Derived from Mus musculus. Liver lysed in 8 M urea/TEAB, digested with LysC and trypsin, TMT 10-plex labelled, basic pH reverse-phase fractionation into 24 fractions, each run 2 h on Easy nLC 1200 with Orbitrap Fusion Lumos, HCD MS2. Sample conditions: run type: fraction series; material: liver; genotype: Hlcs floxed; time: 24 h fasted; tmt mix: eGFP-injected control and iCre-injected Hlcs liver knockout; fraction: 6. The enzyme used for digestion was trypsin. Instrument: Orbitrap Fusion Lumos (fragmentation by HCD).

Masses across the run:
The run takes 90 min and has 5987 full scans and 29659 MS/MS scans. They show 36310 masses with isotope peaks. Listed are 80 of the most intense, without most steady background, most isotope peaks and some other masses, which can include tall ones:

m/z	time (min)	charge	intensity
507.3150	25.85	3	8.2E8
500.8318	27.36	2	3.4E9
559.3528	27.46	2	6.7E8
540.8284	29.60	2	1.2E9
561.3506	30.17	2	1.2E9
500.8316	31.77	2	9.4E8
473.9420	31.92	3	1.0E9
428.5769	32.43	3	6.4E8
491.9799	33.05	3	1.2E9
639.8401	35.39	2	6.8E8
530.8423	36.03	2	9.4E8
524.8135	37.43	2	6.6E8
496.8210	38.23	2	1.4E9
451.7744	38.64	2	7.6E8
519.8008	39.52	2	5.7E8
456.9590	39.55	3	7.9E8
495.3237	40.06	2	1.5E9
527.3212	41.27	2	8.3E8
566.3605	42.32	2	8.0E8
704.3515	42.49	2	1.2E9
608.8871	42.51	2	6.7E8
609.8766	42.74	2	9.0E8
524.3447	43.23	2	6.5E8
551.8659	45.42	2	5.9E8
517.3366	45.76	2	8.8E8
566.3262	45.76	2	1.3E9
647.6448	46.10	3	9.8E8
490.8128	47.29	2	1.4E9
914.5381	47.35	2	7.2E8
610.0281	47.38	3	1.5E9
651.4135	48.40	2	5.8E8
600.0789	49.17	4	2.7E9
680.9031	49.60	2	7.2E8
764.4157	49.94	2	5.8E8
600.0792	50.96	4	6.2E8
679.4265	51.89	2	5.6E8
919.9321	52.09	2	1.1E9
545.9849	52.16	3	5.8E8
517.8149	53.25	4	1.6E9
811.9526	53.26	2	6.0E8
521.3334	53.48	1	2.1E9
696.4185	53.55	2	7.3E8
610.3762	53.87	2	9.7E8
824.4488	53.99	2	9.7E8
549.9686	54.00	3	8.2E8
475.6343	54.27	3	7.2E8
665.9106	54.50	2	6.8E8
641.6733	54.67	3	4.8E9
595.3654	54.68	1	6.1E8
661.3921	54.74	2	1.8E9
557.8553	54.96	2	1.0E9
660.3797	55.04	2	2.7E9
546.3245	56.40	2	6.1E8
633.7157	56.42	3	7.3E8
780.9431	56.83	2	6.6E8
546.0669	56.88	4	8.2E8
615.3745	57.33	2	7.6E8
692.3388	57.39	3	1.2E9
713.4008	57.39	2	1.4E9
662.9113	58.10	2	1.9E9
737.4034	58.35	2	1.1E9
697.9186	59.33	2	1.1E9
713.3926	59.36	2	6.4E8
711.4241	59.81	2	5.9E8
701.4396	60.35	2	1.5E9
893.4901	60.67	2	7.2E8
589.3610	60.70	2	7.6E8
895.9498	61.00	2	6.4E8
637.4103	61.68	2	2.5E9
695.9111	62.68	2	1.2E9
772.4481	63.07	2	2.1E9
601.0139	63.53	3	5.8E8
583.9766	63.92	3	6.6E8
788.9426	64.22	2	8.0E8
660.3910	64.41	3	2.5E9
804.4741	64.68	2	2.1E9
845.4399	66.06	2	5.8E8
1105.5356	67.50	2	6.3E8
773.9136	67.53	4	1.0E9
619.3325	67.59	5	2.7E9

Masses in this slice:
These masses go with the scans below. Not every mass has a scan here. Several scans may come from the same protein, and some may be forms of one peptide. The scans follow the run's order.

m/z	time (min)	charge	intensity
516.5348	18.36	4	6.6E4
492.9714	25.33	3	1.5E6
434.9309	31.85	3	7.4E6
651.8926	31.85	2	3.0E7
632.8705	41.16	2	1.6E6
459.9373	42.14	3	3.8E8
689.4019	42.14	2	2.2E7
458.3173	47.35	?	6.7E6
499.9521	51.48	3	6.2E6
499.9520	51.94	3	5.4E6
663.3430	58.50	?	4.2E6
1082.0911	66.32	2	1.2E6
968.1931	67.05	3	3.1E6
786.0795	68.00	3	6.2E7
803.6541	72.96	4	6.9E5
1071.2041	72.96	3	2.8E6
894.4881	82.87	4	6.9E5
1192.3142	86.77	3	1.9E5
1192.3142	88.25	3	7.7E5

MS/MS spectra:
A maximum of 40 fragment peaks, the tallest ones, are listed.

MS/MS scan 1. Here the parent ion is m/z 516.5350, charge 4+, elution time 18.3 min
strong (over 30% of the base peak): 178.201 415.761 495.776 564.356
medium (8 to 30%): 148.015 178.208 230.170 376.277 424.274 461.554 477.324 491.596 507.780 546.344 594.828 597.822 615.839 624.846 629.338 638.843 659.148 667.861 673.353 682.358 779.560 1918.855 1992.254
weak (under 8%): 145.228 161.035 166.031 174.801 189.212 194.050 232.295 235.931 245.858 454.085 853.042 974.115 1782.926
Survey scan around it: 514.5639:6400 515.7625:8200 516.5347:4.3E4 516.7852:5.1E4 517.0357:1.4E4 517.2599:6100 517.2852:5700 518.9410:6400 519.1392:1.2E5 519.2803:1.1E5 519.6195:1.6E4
Peptide matches:
  [+229.1629]-K[+229.1629]QDC[+57.0215]PTSSHSTK[+229.1629] (prob. 99%)
Source protein: Synergin, gamma (Synrg, V9GX40)
Identified fragments: 376.277: y1 | 477.324: y2 | 564.356: y3 | 415.761: b3²⁺ | 495.776: b4²⁺ | 594.828: b6²⁺ | 546.344: y3-H2O | 629.338: b7-H2O²⁺ | 230.170: intact tag

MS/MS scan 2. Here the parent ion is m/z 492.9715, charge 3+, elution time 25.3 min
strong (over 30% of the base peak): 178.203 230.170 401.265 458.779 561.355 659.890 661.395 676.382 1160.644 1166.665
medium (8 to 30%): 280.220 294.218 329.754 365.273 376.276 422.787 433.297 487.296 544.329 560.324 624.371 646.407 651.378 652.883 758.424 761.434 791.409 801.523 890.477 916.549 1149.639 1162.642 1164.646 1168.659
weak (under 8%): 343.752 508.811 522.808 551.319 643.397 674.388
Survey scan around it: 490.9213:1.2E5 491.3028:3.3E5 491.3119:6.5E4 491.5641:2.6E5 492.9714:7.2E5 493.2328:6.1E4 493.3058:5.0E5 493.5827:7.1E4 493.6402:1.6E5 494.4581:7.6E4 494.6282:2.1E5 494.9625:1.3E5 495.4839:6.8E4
Peptide matches:
  [+229.1629]-K[+229.1629]VDDQGK[+229.1629] (prob. 99%)
Source protein: Bisphosphoglycerate mutase (Bpgm, P15327)
Identified fragments: 376.276: y1 | 433.297: y2 | 561.355: y3 | 676.382: y4 | 791.409: y5 | 890.477: y6 | 294.218: b1²⁺ | 343.752: b2²⁺ | 801.523: b3 | 401.265: b3²⁺ | 916.549: b4 | 458.779: b4²⁺ | 522.808: b5²⁺ | 551.319: b6²⁺ | 544.329: y3-NH3 | 487.296: prec-NH3³⁺ | 230.170: intact tag

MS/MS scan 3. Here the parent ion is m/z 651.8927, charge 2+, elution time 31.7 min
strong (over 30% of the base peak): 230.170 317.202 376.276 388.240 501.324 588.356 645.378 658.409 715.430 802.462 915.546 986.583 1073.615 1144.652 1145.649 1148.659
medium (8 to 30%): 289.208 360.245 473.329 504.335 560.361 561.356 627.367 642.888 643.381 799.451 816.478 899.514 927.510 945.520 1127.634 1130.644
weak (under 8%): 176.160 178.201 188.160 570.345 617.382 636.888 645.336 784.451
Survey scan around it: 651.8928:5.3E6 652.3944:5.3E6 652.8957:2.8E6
Peptide matches:
  [+229.1629]-SALSGPGQK[+229.1629] (prob. 99%)
Source protein: Glucokinase regulatory protein (Gckr, Q91X44)
Identified fragments: 376.276: y1 | 504.335: y2 | 561.356: y3 | 658.409: y4 | 715.430: y5 | 802.462: y6 | 915.546: y7 | 986.583: y8 | 317.202: b1 | 388.240: b2 | 501.324: b3 | 588.356: b4 | 645.378: b5 | 799.451: b7 | 927.510: b8 | 784.451: y6-H2O | 570.345: b4-H2O | 627.367: b5-H2O | 289.208: a1 | 360.245: a2 | 473.329: a3 | 560.361: a4 | 617.382: a5 | 899.514: a8 | 642.888: prec-H2O²⁺ | 643.381: prec-NH3²⁺ | 230.170: intact tag

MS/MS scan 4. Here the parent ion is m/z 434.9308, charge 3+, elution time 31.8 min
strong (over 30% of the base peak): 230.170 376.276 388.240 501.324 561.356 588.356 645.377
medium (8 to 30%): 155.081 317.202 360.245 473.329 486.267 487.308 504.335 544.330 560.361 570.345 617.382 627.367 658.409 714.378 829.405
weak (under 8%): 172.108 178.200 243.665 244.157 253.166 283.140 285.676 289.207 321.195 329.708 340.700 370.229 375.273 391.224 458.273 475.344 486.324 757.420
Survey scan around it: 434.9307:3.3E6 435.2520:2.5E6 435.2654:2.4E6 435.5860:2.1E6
Same neutral mass as scan 3, at another charge and at about the same time. The peaks in common include that scan's b2, b3, b4, b5, y1, y2, y3 and y4.
Peptide matches:
  [+229.1629]-SALSGPGQK[+229.1629] (prob. 99%)
Source protein: Glucokinase regulatory protein (Gckr, Q91X44)
Identified fragments: 376.276: y1 | 504.335: y2 | 561.356: y3 | 658.409: y4 | 329.708: y4²⁺ | 458.273: y7²⁺ | 317.202: b1 | 388.240: b2 | 501.324: b3 | 588.356: b4 | 645.377: b5 | 486.324: y2-H2O | 487.308: y2-NH3 | 244.157: y2-NH3²⁺ | 544.330: y3-NH3 | 321.195: y4-NH3²⁺ | 370.229: b2-H2O | 570.345: b4-H2O | 627.367: b5-H2O | 289.207: a1 | 360.245: a2 | 473.329: a3 | 560.361: a4 | 617.382: a5 | 155.081: GP internal | 283.140: PGQ internal | 230.170: intact tag

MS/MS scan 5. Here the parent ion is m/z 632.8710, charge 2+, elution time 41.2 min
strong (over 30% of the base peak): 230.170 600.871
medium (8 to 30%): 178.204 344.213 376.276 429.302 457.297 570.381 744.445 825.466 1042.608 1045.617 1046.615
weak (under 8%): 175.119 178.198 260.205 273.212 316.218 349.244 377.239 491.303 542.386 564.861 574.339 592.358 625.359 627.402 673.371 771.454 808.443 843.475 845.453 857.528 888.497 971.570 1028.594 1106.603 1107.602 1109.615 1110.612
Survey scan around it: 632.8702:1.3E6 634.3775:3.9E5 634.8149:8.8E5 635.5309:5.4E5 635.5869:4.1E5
Peptide matches:
  [+229.1629]-NIIGM[+15.9949]DK[+229.1629] (prob. 99%)
Source protein: Adenosine deaminase (Ada, P03958)
Identified fragments: 376.276: y1 | 491.303: y2 | 808.443: y5 | 344.213: b1 | 457.297: b2 | 570.381: b3 | 627.402: b4 | 574.339: y3-CH4SO | 744.445: y5-CH4SO | 857.528: y6-CH4SO | 825.466: b6-CH4SO | 316.218: a1 | 429.302: a2 | 542.386: a3 | 600.871: prec-CH4SO²⁺ | 230.170: intact tag

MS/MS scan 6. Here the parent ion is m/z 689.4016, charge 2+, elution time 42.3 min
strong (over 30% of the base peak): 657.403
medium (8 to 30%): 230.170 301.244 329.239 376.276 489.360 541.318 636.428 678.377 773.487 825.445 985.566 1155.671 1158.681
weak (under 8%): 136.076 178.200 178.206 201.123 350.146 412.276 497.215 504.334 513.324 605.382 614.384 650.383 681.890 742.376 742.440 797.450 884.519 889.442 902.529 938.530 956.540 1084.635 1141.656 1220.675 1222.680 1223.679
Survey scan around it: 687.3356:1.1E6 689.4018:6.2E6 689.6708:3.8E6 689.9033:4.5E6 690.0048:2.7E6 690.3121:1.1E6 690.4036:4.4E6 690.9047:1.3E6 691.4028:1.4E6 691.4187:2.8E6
Peptide matches:
  [+229.1629]-VM[+15.9949]EHFIK[+229.1629] (prob. 99%)
Source protein: Endoplasmic reticulum chaperone BiP (Hspa5, P20029)
Identified fragments: 376.276: y1 | 489.360: y2 | 636.428: y3 | 773.487: y4 | 902.529: y5 | 329.239: b1 | 742.376: b4 | 889.442: b5 | 884.519: y5-H2O | 985.566: y6-CH4SO | 412.276: b2-CH4SO | 541.318: b3-CH4SO | 678.377: b4-CH4SO | 825.445: b5-CH4SO | 938.530: b6-CH4SO | 301.244: a1 | 657.403: prec-CH4SO²⁺ | 230.170: intact tag

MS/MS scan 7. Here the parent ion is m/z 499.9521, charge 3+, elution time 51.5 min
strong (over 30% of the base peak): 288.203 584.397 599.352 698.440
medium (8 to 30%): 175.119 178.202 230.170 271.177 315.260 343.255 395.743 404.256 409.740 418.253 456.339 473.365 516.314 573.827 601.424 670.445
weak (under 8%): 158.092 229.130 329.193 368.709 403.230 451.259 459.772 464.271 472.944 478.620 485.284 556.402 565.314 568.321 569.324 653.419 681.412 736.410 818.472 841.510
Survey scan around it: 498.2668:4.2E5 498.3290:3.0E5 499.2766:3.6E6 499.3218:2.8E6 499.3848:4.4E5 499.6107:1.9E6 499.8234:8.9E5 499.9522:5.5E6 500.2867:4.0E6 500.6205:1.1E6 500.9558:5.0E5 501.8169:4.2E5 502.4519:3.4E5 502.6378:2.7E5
Peptide matches:
  [+229.1629]-ILQNHM[+15.9949]LDLR (prob. 99%)
Source protein: Glucokinase regulatory protein (Gckr, Q91X44)
Identified fragments: 175.119: y1 | 288.203: y2 | 403.230: y3 | 516.314: y4 | 343.255: b1 | 456.339: b2 | 584.397: b3 | 698.440: b4 | 418.253: b5²⁺ | 158.092: y1-NH3 | 271.177: y2-NH3 | 599.352: y5-CH4SO | 736.410: y6-CH4SO | 681.412: b4-NH3 | 818.472: b5-NH3 | 409.740: b5-NH3²⁺ | 315.260: a1 | 556.402: a3 | 670.445: a4 | 478.620: prec-CH4SO³⁺ | 230.170: intact tag

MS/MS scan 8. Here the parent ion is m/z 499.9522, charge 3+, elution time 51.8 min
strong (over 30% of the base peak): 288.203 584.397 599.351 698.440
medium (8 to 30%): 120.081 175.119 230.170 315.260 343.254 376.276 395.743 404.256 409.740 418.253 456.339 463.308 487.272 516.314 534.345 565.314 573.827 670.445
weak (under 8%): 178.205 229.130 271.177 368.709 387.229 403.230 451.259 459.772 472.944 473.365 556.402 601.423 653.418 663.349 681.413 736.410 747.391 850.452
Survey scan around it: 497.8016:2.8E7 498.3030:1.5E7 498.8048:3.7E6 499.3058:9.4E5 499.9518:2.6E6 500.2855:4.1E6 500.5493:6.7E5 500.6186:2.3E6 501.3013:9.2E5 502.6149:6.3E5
The same precursor as scan 7 and at about the same time. Recurring here: that scan's b2, b3, b4, b5²⁺, y1, y2, y3 and y4.
Peptide matches:
  [+229.1629]-ILQNHM[+15.9949]LDLR (prob. 99%)
Source protein: Glucokinase regulatory protein (Gckr, Q91X44)
Identified fragments: 175.119: y1 | 288.203: y2 | 403.230: y3 | 516.314: y4 | 663.349: y5 | 343.254: b1 | 456.339: b2 | 584.397: b3 | 698.440: b4 | 418.253: b5²⁺ | 271.177: y2-NH3 | 599.351: y5-CH4SO | 736.410: y6-CH4SO | 850.452: y7-CH4SO | 681.413: b4-NH3 | 409.740: b5-NH3²⁺ | 315.260: a1 | 556.402: a3 | 670.445: a4 | 230.170: intact tag

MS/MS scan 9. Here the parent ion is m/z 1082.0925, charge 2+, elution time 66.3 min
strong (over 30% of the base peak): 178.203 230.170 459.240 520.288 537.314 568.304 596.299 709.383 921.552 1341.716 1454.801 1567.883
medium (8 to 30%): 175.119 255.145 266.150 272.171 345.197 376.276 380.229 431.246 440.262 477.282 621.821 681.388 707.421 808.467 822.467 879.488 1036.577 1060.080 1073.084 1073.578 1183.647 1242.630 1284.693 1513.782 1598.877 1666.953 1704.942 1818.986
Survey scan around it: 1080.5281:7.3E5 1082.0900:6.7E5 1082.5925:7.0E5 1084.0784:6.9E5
Peptide matches:
  [+229.1629]-DNHLLGTFDLTGIPPAPR (prob. 99%)
Source protein: Endoplasmic reticulum chaperone BiP (Hspa5, P20029)
Identified fragments: 175.119: y1 | 272.171: y2 | 440.262: y4 | 537.314: y5 | 707.421: y7 | 808.467: y8 | 921.552: y9 | 1036.577: y10 | 1183.647: y11 | 1284.693: y12 | 1341.716: y13 | 1454.801: y14 | 1567.883: y15 | 1704.942: y16 | 1818.986: y17 | 345.197: b1 | 459.240: b2 | 596.299: b3 | 709.383: b4 | 822.467: b5 | 879.488: b6 | 1242.630: b9 | 621.821: b9²⁺ | 1513.782: b12 | 255.145: y2-NH3 | 520.288: y5-NH3 | 431.246: a2 | 568.304: a3 | 681.388: a4 | 1073.084: prec-H2O²⁺ | 1073.578: prec-NH3²⁺ | 266.150: PPA internal | 230.170: intact tag

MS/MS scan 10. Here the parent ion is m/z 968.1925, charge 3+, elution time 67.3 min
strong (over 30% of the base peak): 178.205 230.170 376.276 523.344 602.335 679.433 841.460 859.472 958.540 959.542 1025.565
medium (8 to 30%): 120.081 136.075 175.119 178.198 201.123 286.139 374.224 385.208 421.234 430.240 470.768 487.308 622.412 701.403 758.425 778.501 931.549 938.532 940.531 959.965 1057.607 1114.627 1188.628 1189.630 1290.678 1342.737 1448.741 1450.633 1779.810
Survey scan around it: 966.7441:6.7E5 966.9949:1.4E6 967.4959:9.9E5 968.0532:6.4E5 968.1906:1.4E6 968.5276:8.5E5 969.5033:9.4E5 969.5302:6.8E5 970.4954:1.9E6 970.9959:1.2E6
Peptide matches:
  K[+229.1629]EDVGTVVGIDLGTTYSC[+57.0215]VGVFK[+229.1629] (prob. 99%)
Source protein: Endoplasmic reticulum chaperone BiP (Hspa5, P20029)
Identified fragments: 376.276: y1 | 523.344: y2 | 622.412: y3 | 679.433: y4 | 778.501: y5 | 938.532: y6 | 1025.565: y7 | 1188.628: y8 | 487.308: b2 | 602.335: b3 | 701.403: b4 | 758.425: b5 | 859.472: b6 | 430.240: b6²⁺ | 958.540: b7 | 1057.607: b8 | 1114.627: b9 | 1342.737: b11 | 841.460: b6-H2O | 421.234: b6-H2O²⁺ | 940.531: b7-H2O | 470.768: b7-H2O²⁺ | 201.123: TV internal | 286.139: GID internal | 385.208: VGID internal | 120.081: imm(F) | 136.075: imm(Y) | 230.170: intact tag | 959.542: b7 13C | 1189.630: y8 13C

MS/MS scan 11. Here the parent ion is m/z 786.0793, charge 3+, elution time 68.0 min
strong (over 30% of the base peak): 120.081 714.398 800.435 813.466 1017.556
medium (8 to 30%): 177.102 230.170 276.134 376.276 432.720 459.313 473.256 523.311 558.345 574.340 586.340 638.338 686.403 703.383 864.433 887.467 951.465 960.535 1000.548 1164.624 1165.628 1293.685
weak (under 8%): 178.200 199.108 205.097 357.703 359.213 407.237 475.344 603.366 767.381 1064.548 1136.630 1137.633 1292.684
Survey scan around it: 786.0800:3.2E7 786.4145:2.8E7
Peptide matches:
  [+229.1629]-ENLQVFGFQLSPEDM[+15.9949]K[+229.1629] (prob. 99%)
Source protein: Aldo-keto reductase family 1 member C13 (Akr1c13, Q8VC28)
Identified fragments: 376.276: y1 | 523.311: y2 | 638.338: y3 | 767.381: y4 | 864.433: y5 | 432.720: y5²⁺ | 951.465: y6 | 1064.548: y7 | 359.213: b1 | 473.256: b2 | 586.340: b3 | 714.398: b4 | 813.466: b5 | 960.535: b6 | 1017.556: b7 | 1164.624: b8 | 1292.684: b9 | 459.313: y2-CH4SO | 574.340: y3-CH4SO | 703.383: y4-CH4SO | 800.435: y5-CH4SO | 887.467: y6-CH4SO | 1000.548: y7-CH4SO | 558.345: a3 | 686.403: a4 | 1136.630: a8 | 177.102: FG-CO internal | 205.097: FG internal | 276.134: FQ internal | 120.081: imm(F) | 230.170: intact tag | 1137.633: a8 13C | 1165.628: b8 13C | 1293.685: b9 13C

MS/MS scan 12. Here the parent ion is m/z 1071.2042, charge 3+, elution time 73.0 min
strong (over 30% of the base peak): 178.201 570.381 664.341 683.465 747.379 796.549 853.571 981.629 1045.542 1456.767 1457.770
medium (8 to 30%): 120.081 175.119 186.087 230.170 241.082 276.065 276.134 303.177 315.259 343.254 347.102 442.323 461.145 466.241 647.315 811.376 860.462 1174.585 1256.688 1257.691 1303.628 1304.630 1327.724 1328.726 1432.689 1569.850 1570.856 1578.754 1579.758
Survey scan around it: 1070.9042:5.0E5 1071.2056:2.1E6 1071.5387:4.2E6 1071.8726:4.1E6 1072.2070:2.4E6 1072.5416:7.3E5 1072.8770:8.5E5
Peptide matches:
  [+229.1629]-IVQLLGQC[+57.0215]DAEIFQEEGQIM[+15.9949]PTYQR (prob. 99%)
Source protein: Glucokinase regulatory protein (Gckr, Q91X44)
Identified fragments: 175.119: y1 | 303.177: y2 | 466.241: y3 | 664.341: y5 | 811.376: y6 | 343.254: b1 | 442.323: b2 | 570.381: b3 | 683.465: b4 | 796.549: b5 | 853.571: b6 | 981.629: b7 | 1256.688: b9 | 1327.724: b10 | 1456.767: b11 | 1569.850: b12 | 647.315: y5-NH3 | 747.379: y6-CH4SO | 860.462: y7-CH4SO | 1045.542: y9-CH4SO | 1174.585: y10-CH4SO | 1303.628: y11-CH4SO | 1578.754: y13-CH4SO | 315.259: a1 | 186.087: GQ internal | 276.065: C[+57.0215]D internal | 276.134: FQ internal | 347.102: C[+57.0215]DA internal | 461.145: GQC[+57.0215]D internal | 120.081: imm(F) | 230.170: intact tag | 1257.691: b9 13C | 1304.630: y11-CH4SO 13C | 1328.726: b10 13C | 1457.770: b11 13C | 1570.856: b12 13C | 1579.758: y13-CH4SO 13C

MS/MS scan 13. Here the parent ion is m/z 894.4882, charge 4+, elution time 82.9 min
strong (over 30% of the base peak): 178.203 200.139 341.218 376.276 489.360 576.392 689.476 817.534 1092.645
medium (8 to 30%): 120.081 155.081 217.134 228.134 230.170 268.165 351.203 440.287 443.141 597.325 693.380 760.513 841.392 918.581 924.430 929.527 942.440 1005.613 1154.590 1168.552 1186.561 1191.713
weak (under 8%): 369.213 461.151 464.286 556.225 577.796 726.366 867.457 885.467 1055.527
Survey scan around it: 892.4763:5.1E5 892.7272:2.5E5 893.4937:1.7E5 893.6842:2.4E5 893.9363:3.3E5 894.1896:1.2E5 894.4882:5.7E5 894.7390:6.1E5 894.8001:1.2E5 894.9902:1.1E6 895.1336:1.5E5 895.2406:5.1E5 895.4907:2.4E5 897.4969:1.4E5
Peptide matches:
  NILVATGSEVTPFPGITIDEDTIVSSTGALSLK[+229.1629] (prob. 90%)
Source protein: Dihydrolipoyl dehydrogenase, mitochondrial (Dld, O08749)
Identified fragments: 376.276: y1 | 489.360: y2 | 576.392: y3 | 689.476: y4 | 760.513: y5 | 817.534: y6 | 918.581: y7 | 1005.613: y8 | 1092.645: y9 | 1191.713: y10 | 228.134: b2 | 341.218: b3 | 440.287: b4 | 885.467: b9 | 867.457: b9-H2O | 200.139: a2 | 155.081: PG internal | 268.165: PGI internal | 369.213: PGIT internal | 461.151: DEDT internal | 597.325: PGITID internal | 120.081: imm(F) | 230.170: intact tag

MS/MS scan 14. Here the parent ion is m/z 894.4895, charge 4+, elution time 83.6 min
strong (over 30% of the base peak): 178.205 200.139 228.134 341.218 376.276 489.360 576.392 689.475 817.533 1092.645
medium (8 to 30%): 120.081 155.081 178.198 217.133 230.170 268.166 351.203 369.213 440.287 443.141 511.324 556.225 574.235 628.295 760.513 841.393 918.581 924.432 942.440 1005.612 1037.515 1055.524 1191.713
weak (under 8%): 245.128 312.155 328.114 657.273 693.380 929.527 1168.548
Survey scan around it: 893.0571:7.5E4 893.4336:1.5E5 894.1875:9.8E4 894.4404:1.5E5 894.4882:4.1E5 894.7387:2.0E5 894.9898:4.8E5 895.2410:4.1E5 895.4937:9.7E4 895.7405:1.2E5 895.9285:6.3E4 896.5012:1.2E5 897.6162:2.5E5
Same precursor as scan 13. Recurring here: that scan's y3, y4, y5, y6, y7, y8, y9 and y10.
Peptide matches:
  NILVATGSEVTPFPGITIDEDTIVSSTGALSLK[+229.1629] (prob. 90%)
Source protein: Dihydrolipoyl dehydrogenase, mitochondrial (Dld, O08749)
Identified fragments: 376.276: y1 | 489.360: y2 | 576.392: y3 | 689.475: y4 | 760.513: y5 | 817.533: y6 | 918.581: y7 | 1005.612: y8 | 1092.645: y9 | 1191.713: y10 | 228.134: b2 | 341.218: b3 | 440.287: b4 | 511.324: b5 | 200.139: a2 | 155.081: PG internal | 217.133: PF-CO internal | 245.128: PF internal | 268.166: PGI internal | 369.213: PGIT internal | 120.081: imm(F) | 230.170: intact tag

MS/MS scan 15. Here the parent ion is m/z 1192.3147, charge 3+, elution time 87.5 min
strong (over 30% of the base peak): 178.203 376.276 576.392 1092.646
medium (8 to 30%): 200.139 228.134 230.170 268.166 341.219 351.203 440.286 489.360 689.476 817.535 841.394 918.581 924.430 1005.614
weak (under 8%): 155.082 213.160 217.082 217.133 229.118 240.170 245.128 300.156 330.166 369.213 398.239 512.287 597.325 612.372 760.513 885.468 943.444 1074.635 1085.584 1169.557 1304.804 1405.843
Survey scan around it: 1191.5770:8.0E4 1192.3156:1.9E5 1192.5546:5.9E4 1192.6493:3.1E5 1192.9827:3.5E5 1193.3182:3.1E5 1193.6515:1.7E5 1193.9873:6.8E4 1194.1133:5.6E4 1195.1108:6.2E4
The same neutral mass as scan 13, in a different charge state, but 5 min later. Shared peaks include that scan's y2, y3, y4, y5, y6, y7, y8 and y9.
Peptide matches:
  NILVATGSEVTPFPGITIDEDTIVSSTGALSLK[+229.1629] (prob. 99%)
Source protein: Dihydrolipoyl dehydrogenase, mitochondrial (Dld, O08749)
Identified fragments: 376.276: y1 | 489.360: y2 | 576.392: y3 | 689.476: y4 | 760.513: y5 | 817.535: y6 | 918.581: y7 | 1005.614: y8 | 1092.646: y9 | 1304.804: y11 | 1405.843: y12 | 228.134: b2 | 341.219: b3 | 440.286: b4 | 612.372: b6 | 885.468: b9 | 1085.584: b11 | 1074.635: y9-H2O | 200.139: a2 | 155.082: PG internal | 213.160: LV internal | 217.082: SE internal | 217.133: PF-CO internal | 229.118: EV internal | 245.128: PF internal | 268.166: PGI internal | 330.166: EVT internal | 369.213: PGIT internal | 512.287: PFPGI internal | 597.325: PGITID internal | 230.170: intact tag

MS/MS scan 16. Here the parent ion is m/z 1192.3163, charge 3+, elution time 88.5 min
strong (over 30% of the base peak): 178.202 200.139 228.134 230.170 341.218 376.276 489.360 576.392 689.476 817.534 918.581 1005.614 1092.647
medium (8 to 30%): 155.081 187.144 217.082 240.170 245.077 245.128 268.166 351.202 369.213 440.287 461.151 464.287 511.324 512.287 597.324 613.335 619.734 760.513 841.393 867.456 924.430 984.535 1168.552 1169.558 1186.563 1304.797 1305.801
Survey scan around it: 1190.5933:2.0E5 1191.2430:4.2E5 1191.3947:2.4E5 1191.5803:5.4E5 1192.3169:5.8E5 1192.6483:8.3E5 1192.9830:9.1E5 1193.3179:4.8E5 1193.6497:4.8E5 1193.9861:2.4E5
Same neutral mass as scan 14, in a different charge state, but 5 min later. Shared peaks include scan 14's y2, y3, y4, y5, y6, y7, y8 and y9.
Peptide matches:
  NILVATGSEVTPFPGITIDEDTIVSSTGALSLK[+229.1629] (prob. 90%)
Source protein: Dihydrolipoyl dehydrogenase, mitochondrial (Dld, O08749)
Identified fragments: 376.276: y1 | 489.360: y2 | 576.392: y3 | 689.476: y4 | 760.513: y5 | 817.534: y6 | 918.581: y7 | 1005.614: y8 | 1092.647: y9 | 1304.797: y11 | 228.134: b2 | 341.218: b3 | 440.287: b4 | 511.324: b5 | 984.535: b10 | 867.456: b9-H2O | 200.139: a2 | 155.081: PG internal | 217.082: SE internal | 245.077: DE internal | 245.128: PF internal | 268.166: PGI internal | 369.213: PGIT internal | 461.151: DEDT internal | 512.287: PFPGI internal | 597.324: PGITID internal | 613.335: PFPGIT internal | 230.170: intact tag | 1305.801: y11 13C

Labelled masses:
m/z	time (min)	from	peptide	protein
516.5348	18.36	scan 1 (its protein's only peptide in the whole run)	[+229.1629]-K[+229.1629]QDC[+57.0215]PTSSHSTK[+229.1629]	Synrg (rests on one peptide)
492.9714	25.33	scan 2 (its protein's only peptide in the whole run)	[+229.1629]-K[+229.1629]VDDQGK[+229.1629]	Bpgm (rests on one peptide)
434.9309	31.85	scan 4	[+229.1629]-SALSGPGQK[+229.1629]	Gckr
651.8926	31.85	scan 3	[+229.1629]-SALSGPGQK[+229.1629]	Gckr
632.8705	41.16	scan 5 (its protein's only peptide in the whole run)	[+229.1629]-NIIGM[+15.9949]DK[+229.1629]	Ada (rests on one peptide)
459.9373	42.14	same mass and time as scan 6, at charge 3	[+229.1629]-VM[+15.9949]EHFIK[+229.1629]	Hspa5
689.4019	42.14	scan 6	[+229.1629]-VM[+15.9949]EHFIK[+229.1629]	Hspa5
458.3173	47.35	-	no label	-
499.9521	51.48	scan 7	[+229.1629]-ILQNHM[+15.9949]LDLR	Gckr
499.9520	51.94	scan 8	[+229.1629]-ILQNHM[+15.9949]LDLR	Gckr
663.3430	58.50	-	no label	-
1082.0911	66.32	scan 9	[+229.1629]-DNHLLGTFDLTGIPPAPR	Hspa5
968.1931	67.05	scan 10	K[+229.1629]EDVGTVVGIDLGTTYSC[+57.0215]VGVFK[+229.1629]	Hspa5
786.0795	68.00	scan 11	[+229.1629]-ENLQVFGFQLSPEDM[+15.9949]K[+229.1629]	Akr1c13
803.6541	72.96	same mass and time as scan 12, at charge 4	[+229.1629]-IVQLLGQC[+57.0215]DAEIFQEEGQIM[+15.9949]PTYQR	Gckr
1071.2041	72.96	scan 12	[+229.1629]-IVQLLGQC[+57.0215]DAEIFQEEGQIM[+15.9949]PTYQR	Gckr
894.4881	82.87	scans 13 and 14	NILVATGSEVTPFPGITIDEDTIVSSTGALSLK[+229.1629]	Dld
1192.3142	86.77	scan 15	NILVATGSEVTPFPGITIDEDTIVSSTGALSLK[+229.1629]	Dld
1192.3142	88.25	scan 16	NILVATGSEVTPFPGITIDEDTIVSSTGALSLK[+229.1629]	Dld

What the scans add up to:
- Scans 3, 4, 7, 8 and 12: 3 peptides of Glucokinase regulatory protein (Gckr, Q91X44). These scans cover residues 49-73, 500-509 and 603-611 of its 623 residues.
- Scans 6, 9 and 10: 3 peptides of Endoplasmic reticulum chaperone BiP (Hspa5, P20029). These scans cover residues 25-47, 263-269 and 476-493 of its 655 residues.